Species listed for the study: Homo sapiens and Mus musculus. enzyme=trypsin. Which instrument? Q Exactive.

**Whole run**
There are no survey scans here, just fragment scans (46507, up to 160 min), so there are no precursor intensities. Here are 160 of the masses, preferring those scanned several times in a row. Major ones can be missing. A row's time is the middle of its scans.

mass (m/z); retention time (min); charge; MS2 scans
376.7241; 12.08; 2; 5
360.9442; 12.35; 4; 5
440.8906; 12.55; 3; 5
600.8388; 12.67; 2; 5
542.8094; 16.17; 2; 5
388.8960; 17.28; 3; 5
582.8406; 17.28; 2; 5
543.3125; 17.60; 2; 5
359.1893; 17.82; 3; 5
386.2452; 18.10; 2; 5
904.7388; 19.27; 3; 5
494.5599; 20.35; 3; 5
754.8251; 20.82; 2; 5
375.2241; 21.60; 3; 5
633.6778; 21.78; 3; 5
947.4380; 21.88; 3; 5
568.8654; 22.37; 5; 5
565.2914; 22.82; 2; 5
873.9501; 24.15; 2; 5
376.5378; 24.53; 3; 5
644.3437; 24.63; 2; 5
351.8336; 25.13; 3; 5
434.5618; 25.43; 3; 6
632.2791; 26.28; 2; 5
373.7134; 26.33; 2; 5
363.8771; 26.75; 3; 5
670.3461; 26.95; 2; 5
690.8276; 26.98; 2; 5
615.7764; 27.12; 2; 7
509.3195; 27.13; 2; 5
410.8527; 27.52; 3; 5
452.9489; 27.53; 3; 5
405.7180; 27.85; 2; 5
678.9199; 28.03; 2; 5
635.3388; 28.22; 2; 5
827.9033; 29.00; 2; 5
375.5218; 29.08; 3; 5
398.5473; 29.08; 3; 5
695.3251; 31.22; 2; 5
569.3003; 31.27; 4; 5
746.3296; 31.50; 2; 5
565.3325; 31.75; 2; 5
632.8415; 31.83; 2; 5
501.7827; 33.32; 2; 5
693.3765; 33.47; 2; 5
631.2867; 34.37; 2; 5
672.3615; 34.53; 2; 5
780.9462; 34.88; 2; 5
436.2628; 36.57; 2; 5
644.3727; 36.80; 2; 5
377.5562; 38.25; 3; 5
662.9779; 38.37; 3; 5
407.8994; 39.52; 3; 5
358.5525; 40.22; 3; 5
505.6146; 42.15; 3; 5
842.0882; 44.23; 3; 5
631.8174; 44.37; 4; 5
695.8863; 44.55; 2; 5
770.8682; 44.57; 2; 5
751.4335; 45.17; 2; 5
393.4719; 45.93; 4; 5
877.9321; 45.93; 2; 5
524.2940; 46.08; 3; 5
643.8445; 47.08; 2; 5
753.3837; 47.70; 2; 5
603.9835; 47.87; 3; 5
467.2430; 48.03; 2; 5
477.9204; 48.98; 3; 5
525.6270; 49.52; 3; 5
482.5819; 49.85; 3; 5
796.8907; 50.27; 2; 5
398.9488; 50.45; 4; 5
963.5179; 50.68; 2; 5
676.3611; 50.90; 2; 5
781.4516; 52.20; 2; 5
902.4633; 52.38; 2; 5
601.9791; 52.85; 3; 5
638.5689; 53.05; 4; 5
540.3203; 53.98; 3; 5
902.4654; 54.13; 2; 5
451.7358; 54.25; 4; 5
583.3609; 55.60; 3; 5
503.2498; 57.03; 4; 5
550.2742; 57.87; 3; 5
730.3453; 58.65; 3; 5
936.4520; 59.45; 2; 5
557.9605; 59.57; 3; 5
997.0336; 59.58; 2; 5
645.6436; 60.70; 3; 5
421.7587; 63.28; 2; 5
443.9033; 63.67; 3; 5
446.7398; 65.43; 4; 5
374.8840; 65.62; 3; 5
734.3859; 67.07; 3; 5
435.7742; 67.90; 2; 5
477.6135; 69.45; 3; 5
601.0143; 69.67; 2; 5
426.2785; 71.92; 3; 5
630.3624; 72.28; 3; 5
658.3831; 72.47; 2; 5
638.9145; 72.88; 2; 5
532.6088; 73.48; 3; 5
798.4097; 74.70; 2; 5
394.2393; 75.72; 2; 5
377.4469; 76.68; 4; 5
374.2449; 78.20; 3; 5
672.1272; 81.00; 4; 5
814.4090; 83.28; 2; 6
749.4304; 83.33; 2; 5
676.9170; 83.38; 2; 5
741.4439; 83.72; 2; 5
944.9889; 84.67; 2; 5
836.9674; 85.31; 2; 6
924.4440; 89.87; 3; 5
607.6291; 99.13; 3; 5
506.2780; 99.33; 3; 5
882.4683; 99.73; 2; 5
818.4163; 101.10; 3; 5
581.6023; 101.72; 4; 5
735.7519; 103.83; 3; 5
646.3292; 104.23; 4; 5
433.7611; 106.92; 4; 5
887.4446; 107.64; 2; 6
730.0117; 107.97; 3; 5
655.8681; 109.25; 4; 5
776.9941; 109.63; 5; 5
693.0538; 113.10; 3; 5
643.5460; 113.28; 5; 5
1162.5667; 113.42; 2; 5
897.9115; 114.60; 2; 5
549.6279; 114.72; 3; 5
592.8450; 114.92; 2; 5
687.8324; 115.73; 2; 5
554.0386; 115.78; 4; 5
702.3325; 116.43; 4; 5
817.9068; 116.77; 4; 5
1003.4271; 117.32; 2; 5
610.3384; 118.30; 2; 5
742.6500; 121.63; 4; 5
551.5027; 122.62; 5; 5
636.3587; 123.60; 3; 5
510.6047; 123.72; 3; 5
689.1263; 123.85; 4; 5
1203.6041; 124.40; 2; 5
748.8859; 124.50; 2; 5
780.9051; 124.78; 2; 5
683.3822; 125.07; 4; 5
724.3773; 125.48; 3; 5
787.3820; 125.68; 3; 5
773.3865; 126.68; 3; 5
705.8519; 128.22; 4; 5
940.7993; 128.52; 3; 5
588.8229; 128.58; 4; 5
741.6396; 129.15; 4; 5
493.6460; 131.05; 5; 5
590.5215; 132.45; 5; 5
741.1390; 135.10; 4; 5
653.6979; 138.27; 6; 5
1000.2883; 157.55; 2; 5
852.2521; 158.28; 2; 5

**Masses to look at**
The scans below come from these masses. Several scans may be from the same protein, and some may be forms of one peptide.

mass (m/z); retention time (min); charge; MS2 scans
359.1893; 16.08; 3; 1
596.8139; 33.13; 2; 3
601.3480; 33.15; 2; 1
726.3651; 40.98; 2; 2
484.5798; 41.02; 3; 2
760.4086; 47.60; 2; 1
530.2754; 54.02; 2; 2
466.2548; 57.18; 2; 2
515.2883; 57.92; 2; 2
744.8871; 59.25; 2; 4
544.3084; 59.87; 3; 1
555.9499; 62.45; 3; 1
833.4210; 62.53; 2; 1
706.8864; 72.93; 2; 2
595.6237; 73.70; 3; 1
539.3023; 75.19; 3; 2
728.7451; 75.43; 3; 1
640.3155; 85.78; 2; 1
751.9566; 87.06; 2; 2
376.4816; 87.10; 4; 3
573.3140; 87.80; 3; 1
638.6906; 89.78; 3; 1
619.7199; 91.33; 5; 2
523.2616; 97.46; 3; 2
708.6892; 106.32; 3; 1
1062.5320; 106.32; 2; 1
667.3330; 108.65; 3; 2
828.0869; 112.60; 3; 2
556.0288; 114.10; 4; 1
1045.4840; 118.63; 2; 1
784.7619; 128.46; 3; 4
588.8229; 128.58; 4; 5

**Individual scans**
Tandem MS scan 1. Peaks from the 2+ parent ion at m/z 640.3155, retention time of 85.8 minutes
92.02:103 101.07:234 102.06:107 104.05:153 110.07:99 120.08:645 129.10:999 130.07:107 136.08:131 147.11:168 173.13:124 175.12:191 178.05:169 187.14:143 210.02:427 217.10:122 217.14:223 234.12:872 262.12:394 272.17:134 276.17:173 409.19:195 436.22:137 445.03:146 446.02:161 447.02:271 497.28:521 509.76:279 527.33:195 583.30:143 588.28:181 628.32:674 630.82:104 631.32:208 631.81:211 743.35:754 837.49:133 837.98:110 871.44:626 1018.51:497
Putative peptide: NFFKDMPQPR (confidence 0.99)
Assigned peaks:
101.07 Imm-Q
104.05 Imm-M
120.08 Imm-F
175.12 y1+
234.12 a2+
262.12 b2+
272.17 y2+
276.17 internal FK
409.19 b3+
436.22 y7++
497.28 y4+
509.76 y8++
583.30 y9++
628.32 y5+
743.35 y6+
871.44 y7+
1018.51 y8+

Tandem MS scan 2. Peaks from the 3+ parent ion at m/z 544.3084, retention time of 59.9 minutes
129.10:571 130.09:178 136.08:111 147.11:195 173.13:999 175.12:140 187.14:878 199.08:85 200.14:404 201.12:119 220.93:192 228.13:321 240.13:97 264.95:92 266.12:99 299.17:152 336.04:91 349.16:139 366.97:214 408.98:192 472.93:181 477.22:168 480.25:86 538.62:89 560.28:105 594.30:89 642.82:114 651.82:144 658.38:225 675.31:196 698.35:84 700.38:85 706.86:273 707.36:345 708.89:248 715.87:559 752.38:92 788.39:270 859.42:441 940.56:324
Putative peptide: TIPNHQPGKPLLGMK (confidence 0.90)
Assigned peaks:
129.10 y1-H2O+
130.09 y1-NH3+
147.11 y1+
187.14 a2+
349.16 internal PNH
472.93 y13+++
477.22 internal PNHQ
700.38 y13-NH3++
708.89 y13++
788.39 b7+
940.56 y9+

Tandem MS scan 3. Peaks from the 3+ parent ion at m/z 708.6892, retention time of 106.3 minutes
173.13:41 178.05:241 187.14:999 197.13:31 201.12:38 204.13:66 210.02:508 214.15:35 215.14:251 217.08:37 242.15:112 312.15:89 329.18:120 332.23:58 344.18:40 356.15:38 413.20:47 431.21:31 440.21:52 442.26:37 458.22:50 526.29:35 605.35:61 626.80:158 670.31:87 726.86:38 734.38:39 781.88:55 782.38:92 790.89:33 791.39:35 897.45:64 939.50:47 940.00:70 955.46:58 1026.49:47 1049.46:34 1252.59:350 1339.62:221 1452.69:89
Putative peptide: TIESIQLSPEEYEC[Carbamidomethyl]LKGK (confidence 0.99)
Assigned peaks:
173.13 internal SI-CO
187.14 a2+
197.13 b2-H2O+
201.12 internal SI
204.13 y2+
214.15 internal IQ-CO
215.14 b2+
217.08 internal ES
242.15 internal IQ
329.18 internal SIQ
332.23 y3+
344.18 b3+
356.15 internal PEE
413.20 b4-H2O+
431.21 b4+
442.26 internal SIQL
458.22 internal ESIQ
526.29 b5-H2O+
605.35 y5+
626.80 y10++
670.31 y11++
726.86 y12++
734.38 y6+
781.88 y13-H2O++
782.38 y13-NH3++
790.89 y13++
791.39 y13++ isotope
897.45 y7+
955.46 y16++
1026.49 y8+
1252.59 y10+
1339.62 y11+
1452.69 y12+

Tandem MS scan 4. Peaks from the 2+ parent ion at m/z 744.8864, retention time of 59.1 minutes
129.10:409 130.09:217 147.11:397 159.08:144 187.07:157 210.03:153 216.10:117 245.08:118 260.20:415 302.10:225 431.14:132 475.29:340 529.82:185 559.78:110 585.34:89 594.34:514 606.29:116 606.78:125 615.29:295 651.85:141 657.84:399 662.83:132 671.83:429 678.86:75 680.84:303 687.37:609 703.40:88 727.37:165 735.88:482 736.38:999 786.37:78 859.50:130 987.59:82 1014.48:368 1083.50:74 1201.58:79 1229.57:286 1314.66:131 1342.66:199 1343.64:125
Putative peptide: DADEAKRVESQLK (confidence 0.99)
Assigned peaks:
129.10 y1-H2O+
130.09 y1-NH3+
147.11 y1+
159.08 a2+
187.07 b2+
216.10 internal SQ
245.08 internal DE
260.20 y2+
302.10 b3+
431.14 b4+
475.29 y4+
529.82 y9++
585.34 y10-H2O++
594.34 y10++
606.29 b11-H2O++
606.78 b11-NH3++
615.29 b11++
651.85 y11++
662.83 b12-H2O++
671.83 b12++
678.86 y12-NH3++
687.37 y12++
703.40 y6+
735.88 precursor-H2O++
736.38 precursor-NH3++
786.37 b7+
859.50 y7+
987.59 y8+
1014.48 b9+
1083.50 b10-H2O+
1201.58 a11+
1229.57 b11+
1314.66 a12+
1342.66 b12+

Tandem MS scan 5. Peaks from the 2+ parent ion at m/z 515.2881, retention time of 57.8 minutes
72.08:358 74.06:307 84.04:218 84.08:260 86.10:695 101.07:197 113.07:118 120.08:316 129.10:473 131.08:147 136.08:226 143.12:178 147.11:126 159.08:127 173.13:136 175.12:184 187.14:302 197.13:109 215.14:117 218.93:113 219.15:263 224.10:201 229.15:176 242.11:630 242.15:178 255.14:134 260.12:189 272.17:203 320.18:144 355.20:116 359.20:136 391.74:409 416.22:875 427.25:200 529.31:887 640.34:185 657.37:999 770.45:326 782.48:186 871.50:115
Putative peptide: ASTLQLGSPR (confidence 0.99)
Assigned peaks:
74.06 Imm-T
84.04 Imm-Q-NH3
86.10 Imm-L/I
101.07 Imm-Q
131.08 a2+
159.08 b2+
175.12 y1+
187.14 internal TL-CO
197.13 internal TL-H2O
215.14 internal TL
242.11 b3-H2O+
242.15 internal LQ
255.14 y2-NH3+
260.12 b3+
272.17 y2+
320.18 y6-H2O++
355.20 b4-H2O+
359.20 y3+
416.22 y4+
427.25 y8-H2O++
529.31 y5+
640.34 y6-NH3+
657.37 y6+
770.45 y7+
871.50 y8+

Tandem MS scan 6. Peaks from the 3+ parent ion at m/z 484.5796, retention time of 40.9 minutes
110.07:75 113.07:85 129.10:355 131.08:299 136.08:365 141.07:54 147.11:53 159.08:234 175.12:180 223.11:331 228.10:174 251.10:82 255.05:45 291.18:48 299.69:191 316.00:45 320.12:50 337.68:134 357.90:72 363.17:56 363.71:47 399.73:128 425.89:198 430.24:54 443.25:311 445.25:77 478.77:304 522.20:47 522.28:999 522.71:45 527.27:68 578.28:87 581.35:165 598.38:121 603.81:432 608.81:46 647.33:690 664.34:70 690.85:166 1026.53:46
Putative peptide: ASSYSASAEPARVR (confidence 0.99)
Assigned peaks:
131.08 a2+
136.08 Imm-Y
141.07 b2-H2O+
159.08 b2+
175.12 y1+
223.11 internal SY-CO
228.10 b3-H2O+
251.10 internal SY
291.18 y5-NH3++
299.69 y5++
399.73 y7++
443.25 y8++
478.77 y9++
522.28 y10++
581.35 y5-NH3+
598.38 y5+
603.81 y11++
647.33 y12++
690.85 y13++
1026.53 y10-NH3+

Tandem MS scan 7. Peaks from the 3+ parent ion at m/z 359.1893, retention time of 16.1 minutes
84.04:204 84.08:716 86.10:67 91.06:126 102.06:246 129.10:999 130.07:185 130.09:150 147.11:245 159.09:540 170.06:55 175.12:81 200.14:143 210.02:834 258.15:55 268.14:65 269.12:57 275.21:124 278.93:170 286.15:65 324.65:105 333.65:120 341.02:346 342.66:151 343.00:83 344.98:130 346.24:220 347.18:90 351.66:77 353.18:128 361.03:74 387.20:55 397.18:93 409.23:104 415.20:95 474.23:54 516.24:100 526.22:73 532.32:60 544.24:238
Putative peptide: EREEWAKK (confidence 0.99)
Assigned peaks:
84.04 Imm-E-H2O
84.08 Imm-K-NH3
102.06 a1+
129.10 y1-H2O+
130.09 y1-NH3+
147.11 y1+
159.09 Imm-W
258.15 a2+
268.14 b2-H2O+
269.12 b2-NH3+
275.21 y2+
286.15 b2+
346.24 y3+
353.18 precursor-H2O+++
387.20 a3+
397.18 b3-H2O+
415.20 b3+
516.24 a4+
526.22 b4-H2O+
532.32 y4+
544.24 b4+

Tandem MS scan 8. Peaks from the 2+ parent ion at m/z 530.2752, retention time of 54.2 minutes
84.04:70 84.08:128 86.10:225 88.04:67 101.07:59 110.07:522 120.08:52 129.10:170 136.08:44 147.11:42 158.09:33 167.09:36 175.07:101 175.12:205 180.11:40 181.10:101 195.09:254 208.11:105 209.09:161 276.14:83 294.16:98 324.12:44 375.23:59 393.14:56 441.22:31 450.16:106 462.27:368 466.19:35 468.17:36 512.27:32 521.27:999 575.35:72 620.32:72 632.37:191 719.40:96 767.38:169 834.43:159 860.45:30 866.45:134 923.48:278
Putative peptide: QPDSGISSIR (confidence 0.99)
Assigned peaks:
84.04 Imm-Q-NH3
86.10 Imm-L/I
88.04 Imm-D
101.07 a1+
158.09 y1-NH3+
175.07 internal SS
175.12 y1+
208.11 b2-H2O+
209.09 b2-NH3+
324.12 b3-NH3+
375.23 y3+
462.27 y4+
468.17 b5-NH3+
521.27 precursor-H2O++
575.35 y5+
632.37 y6+
719.40 y7+
834.43 y8+

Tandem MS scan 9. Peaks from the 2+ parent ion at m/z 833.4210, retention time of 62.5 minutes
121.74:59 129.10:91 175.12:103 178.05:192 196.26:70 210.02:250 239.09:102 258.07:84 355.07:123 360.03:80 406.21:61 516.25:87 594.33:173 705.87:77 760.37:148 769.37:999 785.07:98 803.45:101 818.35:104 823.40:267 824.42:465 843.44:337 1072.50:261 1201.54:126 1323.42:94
Putative peptide: IMRDVIDGGDQYRK (confidence 0.90)
Assigned peaks:
129.10 y1-H2O+
516.25 b4+
594.33 y4+
760.37 b13++
823.40 y7+
824.42 precursor-H2O++
843.44 b7+
1072.50 b10+

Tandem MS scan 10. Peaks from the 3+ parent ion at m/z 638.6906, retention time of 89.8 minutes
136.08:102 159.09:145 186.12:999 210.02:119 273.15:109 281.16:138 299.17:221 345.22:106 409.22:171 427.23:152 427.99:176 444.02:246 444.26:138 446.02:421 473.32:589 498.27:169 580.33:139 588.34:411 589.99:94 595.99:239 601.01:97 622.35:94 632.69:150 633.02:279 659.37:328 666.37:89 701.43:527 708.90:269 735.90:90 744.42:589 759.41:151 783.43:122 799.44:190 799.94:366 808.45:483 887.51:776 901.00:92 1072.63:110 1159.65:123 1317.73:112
Putative peptide: [Acetyl]-AGKQAVSASGKWLDGIRK (confidence 0.80) / AGK[Acetyl]QAVSASGKWLDGIRK (confidence 0.20)
Assigned peaks (best match):
159.09 Imm-W
186.12 internal GK
273.15 internal SGK
281.16 b3-H2O+
299.17 b3+
409.22 b4-H2O+
427.23 b4+
444.26 y7++
473.32 y4+
498.27 b5+
580.33 y10++
588.34 y5+
601.01 y17+++
632.69 precursor-H2O+++
633.02 precursor-NH3+++
659.37 y12++
701.43 y6+
708.90 y13++
735.90 y14-NH3++
744.42 y14++
799.44 y15-H2O++
799.94 y15-NH3++
808.45 y15++
887.51 y7+
901.00 y17++
1072.63 y9+
1159.65 y10+
1317.73 y12+

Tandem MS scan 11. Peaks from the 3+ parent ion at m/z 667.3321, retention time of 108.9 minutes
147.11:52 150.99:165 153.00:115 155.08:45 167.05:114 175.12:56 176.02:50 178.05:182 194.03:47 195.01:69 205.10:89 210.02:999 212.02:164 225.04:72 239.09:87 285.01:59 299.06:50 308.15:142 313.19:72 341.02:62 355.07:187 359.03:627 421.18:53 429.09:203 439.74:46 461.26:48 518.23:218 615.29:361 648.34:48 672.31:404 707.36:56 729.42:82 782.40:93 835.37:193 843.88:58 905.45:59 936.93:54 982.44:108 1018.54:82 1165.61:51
Putative peptide: FGMTPSKGVLFYGPPGC[Carbamidomethyl]GK (confidence 0.99)
Assigned peaks:
147.11 y1+
205.10 b2+
308.15 y6++
313.19 internal PSK
421.18 y4+
518.23 y5+
615.29 y6+
672.31 y7+
782.40 y15++
835.37 y8+
905.45 b9+
982.44 y9+
1018.54 b10+
1165.61 b11+

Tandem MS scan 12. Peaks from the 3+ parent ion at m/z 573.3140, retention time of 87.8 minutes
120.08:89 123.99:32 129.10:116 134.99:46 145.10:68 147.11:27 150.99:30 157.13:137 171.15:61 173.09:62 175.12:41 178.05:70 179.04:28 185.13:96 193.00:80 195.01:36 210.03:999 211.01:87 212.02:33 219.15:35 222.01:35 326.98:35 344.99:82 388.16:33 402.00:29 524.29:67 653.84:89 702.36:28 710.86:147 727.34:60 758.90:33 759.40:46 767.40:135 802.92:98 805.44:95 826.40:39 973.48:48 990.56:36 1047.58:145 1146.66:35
Putative peptide: LALNC[Carbamidomethyl]VGGKSSTELLR (confidence 0.99)
Assigned peaks:
157.13 a2+
175.12 y1+
185.13 b2+
388.16 internal LNC[Carbamidomethyl]
524.29 y10++
653.84 y12++
702.36 y13-NH3++
710.86 y13++
767.40 y14++
802.92 y15++
805.44 y7+
990.56 y9+
1047.58 y10+

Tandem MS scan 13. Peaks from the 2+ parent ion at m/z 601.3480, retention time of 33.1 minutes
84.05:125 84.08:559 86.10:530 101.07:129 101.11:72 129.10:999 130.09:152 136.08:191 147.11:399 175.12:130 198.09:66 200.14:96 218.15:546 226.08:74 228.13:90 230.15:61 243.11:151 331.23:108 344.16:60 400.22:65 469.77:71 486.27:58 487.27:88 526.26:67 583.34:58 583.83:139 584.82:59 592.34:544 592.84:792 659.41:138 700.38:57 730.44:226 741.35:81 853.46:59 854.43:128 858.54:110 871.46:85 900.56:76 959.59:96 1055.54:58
Putative peptide: QNTKATNLIAK (confidence 0.99)
Assigned peaks:
84.05 Imm-Q-NH3
84.08 Imm-K-NH3
86.10 Imm-L/I
101.07 a1+
101.11 Imm-K
129.10 y1-H2O+
130.09 y1-NH3+
147.11 y1+
200.14 y2-H2O+
218.15 y2+
226.08 b2-NH3+
228.13 internal NL
230.15 internal TK
243.11 b2+
331.23 y3+
344.16 b3+
400.22 internal ATNL
526.26 b5-NH3+
592.34 precursor-H2O++
592.84 precursor-NH3++
659.41 y6+
730.44 y7+
741.35 b7-NH3+
853.46 b8-H2O+
854.43 b8-NH3+
858.54 y8+
871.46 b8+
959.59 y9+

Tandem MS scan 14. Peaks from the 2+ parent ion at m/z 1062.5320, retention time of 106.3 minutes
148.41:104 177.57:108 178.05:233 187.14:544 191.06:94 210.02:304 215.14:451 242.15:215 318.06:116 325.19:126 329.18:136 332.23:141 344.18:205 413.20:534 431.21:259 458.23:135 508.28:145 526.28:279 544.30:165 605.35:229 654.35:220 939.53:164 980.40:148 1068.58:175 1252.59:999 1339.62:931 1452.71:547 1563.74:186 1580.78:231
Same neutral mass as scan 3, in a different charge state and at about the same time. Recurring here: scan 3's b2+, b3+, b4+, y3+, y5+, y10+, y11+ and y12+.
Putative peptide: TIESIQLSPEEYEC[Carbamidomethyl]LKGK (confidence 0.99)
Assigned peaks:
187.14 a2+
215.14 b2+
242.15 internal IQ
329.18 internal SIQ
332.23 y3+
344.18 b3+
413.20 b4-H2O+
431.21 b4+
526.28 b5-H2O+
544.30 b5+
605.35 y5+
654.35 b6-H2O+
1252.59 y10+
1339.62 y11+
1452.71 y12+
1563.74 y13-NH3+
1580.78 y13+

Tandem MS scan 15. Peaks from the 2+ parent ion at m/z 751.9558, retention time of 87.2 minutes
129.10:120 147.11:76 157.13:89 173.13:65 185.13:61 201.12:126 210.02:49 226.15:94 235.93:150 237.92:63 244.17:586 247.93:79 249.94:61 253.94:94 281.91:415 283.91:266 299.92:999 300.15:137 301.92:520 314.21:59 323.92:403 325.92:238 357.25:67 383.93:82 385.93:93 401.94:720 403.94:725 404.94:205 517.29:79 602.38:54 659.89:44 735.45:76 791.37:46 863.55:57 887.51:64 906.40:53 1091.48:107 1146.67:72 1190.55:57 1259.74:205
Putative peptide: ALDLNLKHQILPK (confidence 0.99)
Assigned peaks:
129.10 y1-H2O+
147.11 y1+
157.13 a2+
185.13 b2+
226.15 y2-H2O+
244.17 y2+
300.15 b3+
357.25 y3+
517.29 b9++
602.38 y10++
659.89 y11++
735.45 y6+
863.55 y7+
887.51 b8-H2O+
1146.67 b10+
1259.74 b11+

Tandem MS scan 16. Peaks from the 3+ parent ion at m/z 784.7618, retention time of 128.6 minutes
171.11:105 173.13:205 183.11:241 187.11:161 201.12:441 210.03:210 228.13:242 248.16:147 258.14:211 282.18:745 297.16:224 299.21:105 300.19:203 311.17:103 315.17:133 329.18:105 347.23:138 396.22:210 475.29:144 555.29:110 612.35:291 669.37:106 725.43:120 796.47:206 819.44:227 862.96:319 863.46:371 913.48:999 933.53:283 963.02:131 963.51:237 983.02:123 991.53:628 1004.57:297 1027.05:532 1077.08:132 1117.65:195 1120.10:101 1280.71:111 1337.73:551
Putative peptide: ISVAGVTSSNVGYLAHAIHQVTK (confidence 0.99)
Assigned peaks:
171.11 internal VA
173.13 a2+
183.11 b2-H2O+
187.11 internal SV
201.12 b2+
228.13 internal QV
248.16 y2+
258.14 internal SVA
282.18 b3-H2O+
300.19 b3+
311.17 internal QVT-H2O
315.17 internal SVAG
329.18 internal QVT
347.23 y3+
475.29 y4+
612.35 y5+
669.37 y12++
725.43 y6+
796.47 y7+
819.44 y15++
862.96 y16++
863.46 y16++ isotope
913.48 y17++
933.53 y8+
963.02 y18++
963.51 y18++ isotope
983.02 y19-NH3++
991.53 y19++
1004.57 y9+
1027.05 y20++
1117.65 y10+
1120.10 y22++
1280.71 y11+
1337.73 y12+

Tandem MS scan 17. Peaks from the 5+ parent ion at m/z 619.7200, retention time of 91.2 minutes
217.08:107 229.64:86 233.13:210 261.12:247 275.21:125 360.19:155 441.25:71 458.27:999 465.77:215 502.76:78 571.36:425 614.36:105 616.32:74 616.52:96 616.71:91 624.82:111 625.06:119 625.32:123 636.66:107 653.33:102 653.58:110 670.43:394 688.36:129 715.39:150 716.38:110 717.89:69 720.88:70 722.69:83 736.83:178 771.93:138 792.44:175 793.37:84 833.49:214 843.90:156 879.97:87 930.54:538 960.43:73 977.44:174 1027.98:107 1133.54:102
Putative peptide: DTNSKKMNLGVGAYRDDNGKPYVLPSVR (confidence 0.90)
Assigned peaks:
217.08 b2+
229.64 y4++
233.13 internal PY-CO
261.12 internal PY
360.19 internal PYV
441.25 y4-NH3+
458.27 y4+
465.77 y8++
571.36 y5+
616.32 precursor-NH3^5
616.52 precursor-NH3^5 isotope
616.71 precursor-NH3^5 2nd isotope
670.43 y6+
688.36 y19+++
833.49 y7+
930.54 y8+

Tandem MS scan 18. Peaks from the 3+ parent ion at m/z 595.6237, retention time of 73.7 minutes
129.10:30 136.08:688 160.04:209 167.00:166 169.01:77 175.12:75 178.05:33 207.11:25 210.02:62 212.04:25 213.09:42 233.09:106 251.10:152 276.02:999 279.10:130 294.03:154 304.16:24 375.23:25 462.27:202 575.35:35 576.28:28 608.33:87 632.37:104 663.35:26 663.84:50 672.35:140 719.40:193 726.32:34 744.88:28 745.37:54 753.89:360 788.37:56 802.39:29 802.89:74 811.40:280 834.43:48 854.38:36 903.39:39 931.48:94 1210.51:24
Compared with scan 8, the neutral mass is about 725.31 Da heavier. Shared peaks include that scan's y1+, y3+, y4+, y5+, y6+, y7+ and y8+.
Putative peptide: YDYQRQPDSGISSIR (confidence 0.99)
Assigned peaks:
136.08 Imm-Y
175.12 y1+
213.09 internal PD
251.10 a2+
279.10 b2+
375.23 y3+
462.27 y4+
575.35 y5+
608.33 y11++
632.37 y6+
663.35 y12-H2O++
663.84 y12-NH3++
672.35 y12++
719.40 y7+
726.32 b5+
744.88 y13-H2O++
745.37 y13-NH3++
753.89 y13++
802.39 y14-H2O++
802.89 y14-NH3++
811.40 y14++
834.43 y8+
854.38 b6+
931.48 y9+
1210.51 b10+

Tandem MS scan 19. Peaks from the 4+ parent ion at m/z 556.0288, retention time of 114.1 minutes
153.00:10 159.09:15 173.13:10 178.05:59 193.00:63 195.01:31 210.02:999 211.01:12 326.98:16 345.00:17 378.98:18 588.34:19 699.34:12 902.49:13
Putative peptide: none found

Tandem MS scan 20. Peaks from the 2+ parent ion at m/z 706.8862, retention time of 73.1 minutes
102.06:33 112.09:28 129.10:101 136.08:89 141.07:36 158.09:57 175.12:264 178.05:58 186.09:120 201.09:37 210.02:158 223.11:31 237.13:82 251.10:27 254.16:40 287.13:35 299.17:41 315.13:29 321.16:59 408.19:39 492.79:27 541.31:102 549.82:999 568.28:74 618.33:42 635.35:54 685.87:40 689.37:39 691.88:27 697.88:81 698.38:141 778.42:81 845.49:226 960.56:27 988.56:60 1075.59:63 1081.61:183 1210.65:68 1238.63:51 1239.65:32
Putative peptide: GGAEPRPLPLSYR (confidence 0.99)
Assigned peaks:
102.06 Imm-E
112.09 Imm-R-NH3
136.08 Imm-Y
158.09 a3+
175.12 y1+
186.09 b3+
201.09 internal AE
223.11 internal SY-CO
251.10 internal SY
254.16 internal PR
287.13 a4+
315.13 b4+
321.16 y2-NH3+
408.19 y3-NH3+
492.79 y8-NH3++
541.31 y9-NH3++
549.82 y9++
568.28 b6+
618.33 y5-NH3+
635.35 y5+
697.88 precursor-H2O++
698.38 precursor-NH3++
778.42 b8+
845.49 y7+
960.56 a10+
988.56 b10+
1075.59 b11+
1081.61 y9-NH3+
1210.65 y10-NH3+

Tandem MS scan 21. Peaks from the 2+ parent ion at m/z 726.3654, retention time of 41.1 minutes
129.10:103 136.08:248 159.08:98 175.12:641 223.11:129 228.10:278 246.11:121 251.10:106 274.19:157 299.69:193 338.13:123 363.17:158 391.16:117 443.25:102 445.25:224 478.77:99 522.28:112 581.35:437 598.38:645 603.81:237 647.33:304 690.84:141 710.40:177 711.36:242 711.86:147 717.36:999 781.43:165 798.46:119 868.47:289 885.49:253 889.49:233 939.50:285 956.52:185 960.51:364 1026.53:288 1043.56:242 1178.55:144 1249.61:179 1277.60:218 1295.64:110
Same neutral mass as scan 6, at another charge and at about the same time. Recurring here: scan 6's y1+, y5+, y8++, y9++, y10++, y11++, y12++ and y13++.
Putative peptide: ASSYSASAEPARVR (confidence 0.99)
Assigned peaks:
136.08 Imm-Y
159.08 b2+
175.12 y1+
223.11 internal SY-CO
228.10 b3-H2O+
246.11 b3+
251.10 internal SY
274.19 y2+
338.13 internal SSY
391.16 b4-H2O+
443.25 y8++
478.77 y9++
522.28 y10++
581.35 y5-NH3+
598.38 y5+
603.81 y11++
647.33 y12++
690.84 y13++
710.40 y6-NH3+
717.36 precursor-H2O++
781.43 y7-NH3+
798.46 y7+
868.47 y8-NH3+
885.49 y8+
939.50 y9-NH3+
956.52 y9+
1026.53 y10-NH3+
1043.56 y10+
1178.55 b12+
1249.61 a13+
1277.60 b13+

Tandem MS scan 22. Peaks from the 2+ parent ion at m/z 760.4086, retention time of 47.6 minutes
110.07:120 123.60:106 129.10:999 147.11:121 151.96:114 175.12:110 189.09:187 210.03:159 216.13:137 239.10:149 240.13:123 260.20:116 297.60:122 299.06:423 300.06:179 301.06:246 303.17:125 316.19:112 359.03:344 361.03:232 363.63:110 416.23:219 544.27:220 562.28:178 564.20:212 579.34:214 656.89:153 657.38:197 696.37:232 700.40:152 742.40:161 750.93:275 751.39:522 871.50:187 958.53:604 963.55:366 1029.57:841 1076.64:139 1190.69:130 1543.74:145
Compared with scan 5, the neutral mass is about 490.24 Da heavier. Shared peaks include that scan's y1+, y4+, y6+ and y8+.
Putative peptide: TSSSKASTLQLGSPR (confidence 0.99)
Assigned peaks:
175.12 y1+
189.09 b2+
303.17 internal SSK
416.23 y4+
544.27 b6-H2O+
562.28 b6+
579.34 y11++
657.38 y6+
751.39 precursor-H2O++
871.50 y8+
958.53 y9+
1029.57 y10+

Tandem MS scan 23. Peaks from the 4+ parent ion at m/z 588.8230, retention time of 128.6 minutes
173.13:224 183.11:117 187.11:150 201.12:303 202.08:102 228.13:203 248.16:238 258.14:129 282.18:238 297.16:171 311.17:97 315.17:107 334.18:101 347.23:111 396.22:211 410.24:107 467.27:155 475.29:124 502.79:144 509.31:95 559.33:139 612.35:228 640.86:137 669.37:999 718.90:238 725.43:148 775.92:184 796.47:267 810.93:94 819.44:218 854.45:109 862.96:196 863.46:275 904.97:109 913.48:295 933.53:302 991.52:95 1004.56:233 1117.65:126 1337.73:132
The same neutral mass as scan 16, at another charge and at about the same time. Shared peaks include scan 16's y9+, y10+, y12+, y12++, y15++, y16++, y17++ and y19++.
Putative peptide: ISVAGVTSSNVGYLAHAIHQVTK (confidence 0.99)
Assigned peaks:
173.13 a2+
183.11 b2-H2O+
187.11 internal SV
201.12 b2+
202.08 internal SN
228.13 internal QV
248.16 y2+
258.14 internal SVA
282.18 b3-H2O+
315.17 internal SVAG
334.18 internal GYL
347.23 y3+
410.24 b5-H2O+
467.27 y8++
475.29 y4+
502.79 y9++
509.31 b6-H2O+
559.33 y10++
612.35 y5+
640.86 y11++
669.37 y12++
718.90 y13++
725.43 y6+
775.92 y14++
796.47 y7+
810.93 y15-NH3++
819.44 y15++
854.45 y16-NH3++
862.96 y16++
863.46 y16++ isotope
904.97 y17-NH3++
913.48 y17++
933.53 y8+
991.52 y19++
1004.56 y9+
1117.65 y10+
1337.73 y12+

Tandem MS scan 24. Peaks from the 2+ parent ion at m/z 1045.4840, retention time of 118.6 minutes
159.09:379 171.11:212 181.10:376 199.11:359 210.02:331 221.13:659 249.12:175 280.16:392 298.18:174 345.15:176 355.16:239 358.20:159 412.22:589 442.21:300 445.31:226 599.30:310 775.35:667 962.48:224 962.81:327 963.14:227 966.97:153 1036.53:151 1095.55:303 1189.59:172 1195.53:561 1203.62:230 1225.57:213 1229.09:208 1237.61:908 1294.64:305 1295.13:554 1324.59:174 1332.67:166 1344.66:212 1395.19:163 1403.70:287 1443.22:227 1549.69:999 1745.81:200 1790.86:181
Putative peptide: SAWPVPQEPSMEYQDAVR (confidence 0.85)
Assigned peaks:
159.09 Imm-W
345.15 b3+
355.16 internal PQE
442.21 b4+
775.35 y13++
1195.53 y10+
1324.59 y11+
1549.69 y13+
1745.81 y15+

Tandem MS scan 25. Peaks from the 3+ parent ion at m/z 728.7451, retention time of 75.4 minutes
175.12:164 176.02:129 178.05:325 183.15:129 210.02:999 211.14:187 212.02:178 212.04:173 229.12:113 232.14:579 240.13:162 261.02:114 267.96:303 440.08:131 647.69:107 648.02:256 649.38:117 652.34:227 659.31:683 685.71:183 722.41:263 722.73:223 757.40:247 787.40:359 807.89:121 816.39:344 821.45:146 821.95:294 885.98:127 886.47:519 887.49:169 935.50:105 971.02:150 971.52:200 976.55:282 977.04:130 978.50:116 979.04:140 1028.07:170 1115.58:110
Putative peptide: not identified

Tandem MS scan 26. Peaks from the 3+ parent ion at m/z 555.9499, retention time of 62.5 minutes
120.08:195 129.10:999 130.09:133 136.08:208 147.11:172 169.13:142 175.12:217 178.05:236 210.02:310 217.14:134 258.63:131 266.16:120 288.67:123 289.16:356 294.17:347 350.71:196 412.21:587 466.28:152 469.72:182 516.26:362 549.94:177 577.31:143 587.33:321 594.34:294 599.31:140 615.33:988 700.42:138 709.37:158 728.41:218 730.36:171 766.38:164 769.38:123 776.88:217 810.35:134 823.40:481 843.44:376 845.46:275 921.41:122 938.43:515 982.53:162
The same neutral mass as scan 9, at another charge and at about the same time. Recurring here: that scan's b4+, b7+, y4+ and y7+.
Putative peptide: IMRDVIDGGDQYRK (confidence 0.99)
Assigned peaks:
129.10 y1-H2O+
130.09 y1-NH3+
136.08 Imm-Y
147.11 y1+
217.14 a2+
258.63 b4++
289.16 y4-NH3++
412.21 y7++
466.28 y3+
469.72 y8++
516.26 b4+
549.94 precursor-H2O+++
577.31 y4-NH3+
587.33 a5+
594.34 y4+
615.33 b5+
700.42 a6+
709.37 y5+
728.41 b6+
766.38 y6+
776.88 y13++
823.40 y7+
843.44 b7+
921.41 y8-NH3+
938.43 y8+

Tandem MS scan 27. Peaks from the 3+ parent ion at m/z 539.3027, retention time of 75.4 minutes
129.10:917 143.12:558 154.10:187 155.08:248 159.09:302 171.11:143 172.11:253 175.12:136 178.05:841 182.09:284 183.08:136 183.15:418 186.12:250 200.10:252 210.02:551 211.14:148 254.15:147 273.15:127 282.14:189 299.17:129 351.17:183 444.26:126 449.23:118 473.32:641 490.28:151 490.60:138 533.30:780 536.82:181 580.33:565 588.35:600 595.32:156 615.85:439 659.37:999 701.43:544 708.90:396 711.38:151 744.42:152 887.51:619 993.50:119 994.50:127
Putative peptide: QAVSASGKWLDGIRK (confidence 0.99)
Assigned peaks:
129.10 y1-H2O+
143.12 internal AV-CO
159.09 Imm-W
171.11 internal AV
172.11 a2+
182.09 b2-H2O+
183.08 b2-NH3+
186.12 internal GK
200.10 b2+
273.15 internal SGK
282.14 b3-NH3+
299.17 b3+
444.26 y7++
449.23 b9-H2O++
473.32 y4+
533.30 precursor-H2O+++
536.82 y9++
580.33 y10++
588.35 y5+
615.85 y11++
659.37 y12++
701.43 y6+
708.90 y13++
711.38 b8-H2O+
744.42 y14++
887.51 y7+

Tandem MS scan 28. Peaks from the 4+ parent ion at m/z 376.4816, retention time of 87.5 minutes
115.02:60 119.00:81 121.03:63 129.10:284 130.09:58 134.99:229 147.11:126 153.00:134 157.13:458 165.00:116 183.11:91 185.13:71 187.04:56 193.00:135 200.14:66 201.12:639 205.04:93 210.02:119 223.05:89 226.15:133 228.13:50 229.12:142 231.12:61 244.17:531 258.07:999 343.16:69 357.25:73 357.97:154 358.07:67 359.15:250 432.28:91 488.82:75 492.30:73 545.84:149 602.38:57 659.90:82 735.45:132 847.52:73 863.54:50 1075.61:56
Same neutral mass as scan 15, at another charge and at about the same time. Recurring here: scan 15's b2+, y1+, y2+, y3+, y6+, y7+, y10++ and y11++.
Putative peptide: ALDLNLKHQILPK (confidence 0.99)
Assigned peaks:
129.10 y1-H2O+
130.09 y1-NH3+
147.11 y1+
157.13 a2+
185.13 b2+
226.15 y2-H2O+
244.17 y2+
343.16 internal DLN
357.25 y3+
432.28 y7++
488.82 y8++
545.84 y9++
602.38 y10++
659.90 y11++
735.45 y6+
863.54 y7+

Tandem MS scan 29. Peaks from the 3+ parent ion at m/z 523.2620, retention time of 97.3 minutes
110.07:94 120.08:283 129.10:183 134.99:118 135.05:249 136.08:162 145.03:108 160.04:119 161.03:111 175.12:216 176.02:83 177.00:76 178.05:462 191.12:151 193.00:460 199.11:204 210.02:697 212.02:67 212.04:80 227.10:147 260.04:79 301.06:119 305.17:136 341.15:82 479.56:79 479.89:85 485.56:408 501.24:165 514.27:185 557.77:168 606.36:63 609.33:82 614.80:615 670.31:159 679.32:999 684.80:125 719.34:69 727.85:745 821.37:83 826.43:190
Putative peptide: LPENLYNDRMFR (confidence 0.99)
Assigned peaks:
120.08 Imm-F
136.08 Imm-Y
175.12 y1+
199.11 internal PE-CO
227.10 internal PE
305.17 y4++
341.15 internal PEN
485.56 y11+++
501.24 y7++
557.77 y8++
609.33 y4+
614.80 y9++
670.31 y10-H2O++
679.32 y10++
719.34 y11-NH3++
727.85 y11++
821.37 y6-NH3+

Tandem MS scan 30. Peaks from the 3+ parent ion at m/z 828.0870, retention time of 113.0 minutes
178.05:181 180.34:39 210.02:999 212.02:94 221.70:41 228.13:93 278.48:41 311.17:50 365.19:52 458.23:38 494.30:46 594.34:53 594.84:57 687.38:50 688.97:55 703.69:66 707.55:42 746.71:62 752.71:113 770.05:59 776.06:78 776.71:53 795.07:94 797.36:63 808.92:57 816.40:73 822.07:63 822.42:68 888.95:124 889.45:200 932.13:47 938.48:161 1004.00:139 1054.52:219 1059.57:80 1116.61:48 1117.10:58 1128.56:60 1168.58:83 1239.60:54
Relative to scan 4, the neutral mass is about 993.48 Da heavier. Shared peaks include that scan's y10++ and y12++. Shifted by that mass, divided by the ion's charge: scan 4's b12++ to 1168.58 (b21++ here).
Putative peptide: VGAFTMVC[Carbamidomethyl]KDADEAKRVESQLK (confidence 0.90)
Assigned peaks:
228.13 b3+
458.23 b5-H2O+
494.30 y8++
594.34 y10++
687.38 y12++
795.07 y21+++
808.92 y14++
822.07 precursor-H2O+++
822.42 precursor-NH3+++
888.95 y15++
889.45 y15++ isotope
938.48 y16++
1004.00 y17++
1054.52 y18++
1168.58 b21++

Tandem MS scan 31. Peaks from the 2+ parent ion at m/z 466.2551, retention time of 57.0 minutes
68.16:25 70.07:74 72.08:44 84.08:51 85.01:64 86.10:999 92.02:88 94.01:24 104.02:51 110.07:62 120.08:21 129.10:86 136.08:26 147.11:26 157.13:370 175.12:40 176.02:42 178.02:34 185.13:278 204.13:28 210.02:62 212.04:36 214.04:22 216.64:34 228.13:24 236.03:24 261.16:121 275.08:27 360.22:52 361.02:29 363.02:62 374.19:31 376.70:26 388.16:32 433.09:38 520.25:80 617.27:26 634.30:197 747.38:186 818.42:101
Against scan 12, the neutral mass is about 786.42 Da lighter. The peaks in common include that scan's b2+. Moved by the same mass, divided by the ion's charge: scan 12's y9+ to 204.13 (y2+ here), y10+ to 261.16 (y3+ here), y14++ to 374.19 (y7++ here).
Putative peptide: LALNC[Carbamidomethyl]VGGK (confidence 0.99)
Assigned peaks:
72.08 Imm-V
84.08 Imm-K-NH3
86.10 Imm-L/I
129.10 y1-H2O+
147.11 y1+
157.13 a2+
185.13 b2+
204.13 y2+
228.13 internal LN
261.16 y3+
275.08 internal NC[Carbamidomethyl]
360.22 y4+
374.19 y7++
388.16 internal LNC[Carbamidomethyl]
520.25 y5+
617.27 y6-NH3+
634.30 y6+
747.38 y7+
818.42 y8+

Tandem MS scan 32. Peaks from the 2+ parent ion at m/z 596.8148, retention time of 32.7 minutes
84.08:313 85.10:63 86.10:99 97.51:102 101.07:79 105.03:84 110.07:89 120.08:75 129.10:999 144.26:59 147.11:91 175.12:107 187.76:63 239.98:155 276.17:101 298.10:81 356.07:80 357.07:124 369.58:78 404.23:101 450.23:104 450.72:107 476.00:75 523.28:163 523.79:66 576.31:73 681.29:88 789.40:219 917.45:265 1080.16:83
Putative peptide: no reliable match

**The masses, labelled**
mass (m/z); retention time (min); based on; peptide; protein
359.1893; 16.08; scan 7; EREEWAKK; UQCRB
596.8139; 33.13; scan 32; unlabelled; -
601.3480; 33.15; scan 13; QNTKATNLIAK; PRORP
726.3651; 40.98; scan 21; ASSYSASAEPARVR; MECR
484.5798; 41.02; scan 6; ASSYSASAEPARVR; MECR
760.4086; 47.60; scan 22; TSSSKASTLQLGSPR; FASTKD5
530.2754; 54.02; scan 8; QPDSGISSIR; RPN1
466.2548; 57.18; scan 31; LALNC[Carbamidomethyl]VGGK; MECR
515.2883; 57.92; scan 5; ASTLQLGSPR; FASTKD5
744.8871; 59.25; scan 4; DADEAKRVESQLK; GOT2
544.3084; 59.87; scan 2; TIPNHQPGKPLLGMK; COQ3
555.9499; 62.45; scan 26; IMRDVIDGGDQYRK; PRORP
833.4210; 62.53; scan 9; IMRDVIDGGDQYRK; PRORP
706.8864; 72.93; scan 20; GGAEPRPLPLSYR; ABHD11
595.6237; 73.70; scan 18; YDYQRQPDSGISSIR; RPN1
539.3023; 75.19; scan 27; QAVSASGKWLDGIRK; UQCRB
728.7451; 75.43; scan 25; unlabelled; -
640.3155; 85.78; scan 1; NFFKDMPQPR; MECR
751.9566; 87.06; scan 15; ALDLNLKHQILPK; UQCRB
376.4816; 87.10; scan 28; ALDLNLKHQILPK; UQCRB
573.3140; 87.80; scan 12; LALNC[Carbamidomethyl]VGGKSSTELLR; MECR
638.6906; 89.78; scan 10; [Acetyl]-AGKQAVSASGKWLDGIRK (site uncertain); UQCRB
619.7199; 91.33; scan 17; DTNSKKMNLGVGAYRDDNGKPYVLPSVR; GOT2
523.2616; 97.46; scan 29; LPENLYNDRMFR; UQCRB
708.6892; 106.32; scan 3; TIESIQLSPEEYEC[Carbamidomethyl]LKGK; PRORP
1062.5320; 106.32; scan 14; TIESIQLSPEEYEC[Carbamidomethyl]LKGK; PRORP
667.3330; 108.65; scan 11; FGMTPSKGVLFYGPPGC[Carbamidomethyl]GK; VCP
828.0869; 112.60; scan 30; VGAFTMVC[Carbamidomethyl]KDADEAKRVESQLK; GOT2
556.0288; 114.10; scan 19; unlabelled; -
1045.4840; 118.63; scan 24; SAWPVPQEPSMEYQDAVR; FPGS
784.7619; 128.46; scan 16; ISVAGVTSSNVGYLAHAIHQVTK; GOT2
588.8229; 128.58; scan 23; ISVAGVTSSNVGYLAHAIHQVTK; GOT2

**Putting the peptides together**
- Scans 1, 6, 12, 21 and 31: 4 peptides of Enoyl-[acyl-carrier-protein] reductase, mitochondrial (MECR, Q9BV79). These scans cover residues 31-44 and 249-274 of its 373 residues.
- Scans 3, 9, 13, 14 and 26: 3 peptides of Mitochondrial ribonuclease P catalytic subunit (PRORP, O15091). These scans cover residues 54-64 and 354-385 of its 583 residues.
- Scans 4, 16, 17, 23 and 30: 4 peptides of Aspartate aminotransferase, mitochondrial (GOT2, P00505). These scans cover residues 54-81, 288-309 and 408-430 of its 430 residues.
- Scans 5 and 22: 2 peptides of FAST kinase domain-containing protein 5, mitochondrial (FASTKD5, Q7L8L6). These scans cover residues 83-97 of its 764 residues.
- Scans 7, 10, 15, 27, 28 and 29: 5 peptides of Cytochrome b-c1 complex subunit 7 (UQCRB, P14927). These scans cover residues 2-19, 51-62, 66-78 and 104-111 of its 111 residues.
- Scans 8 and 18: 2 peptides of Dolichyl-diphosphooligosaccharide--protein glycosyltransferase subunit 1 (RPN1, P04843). These scans cover residues 264-278 of its 607 residues.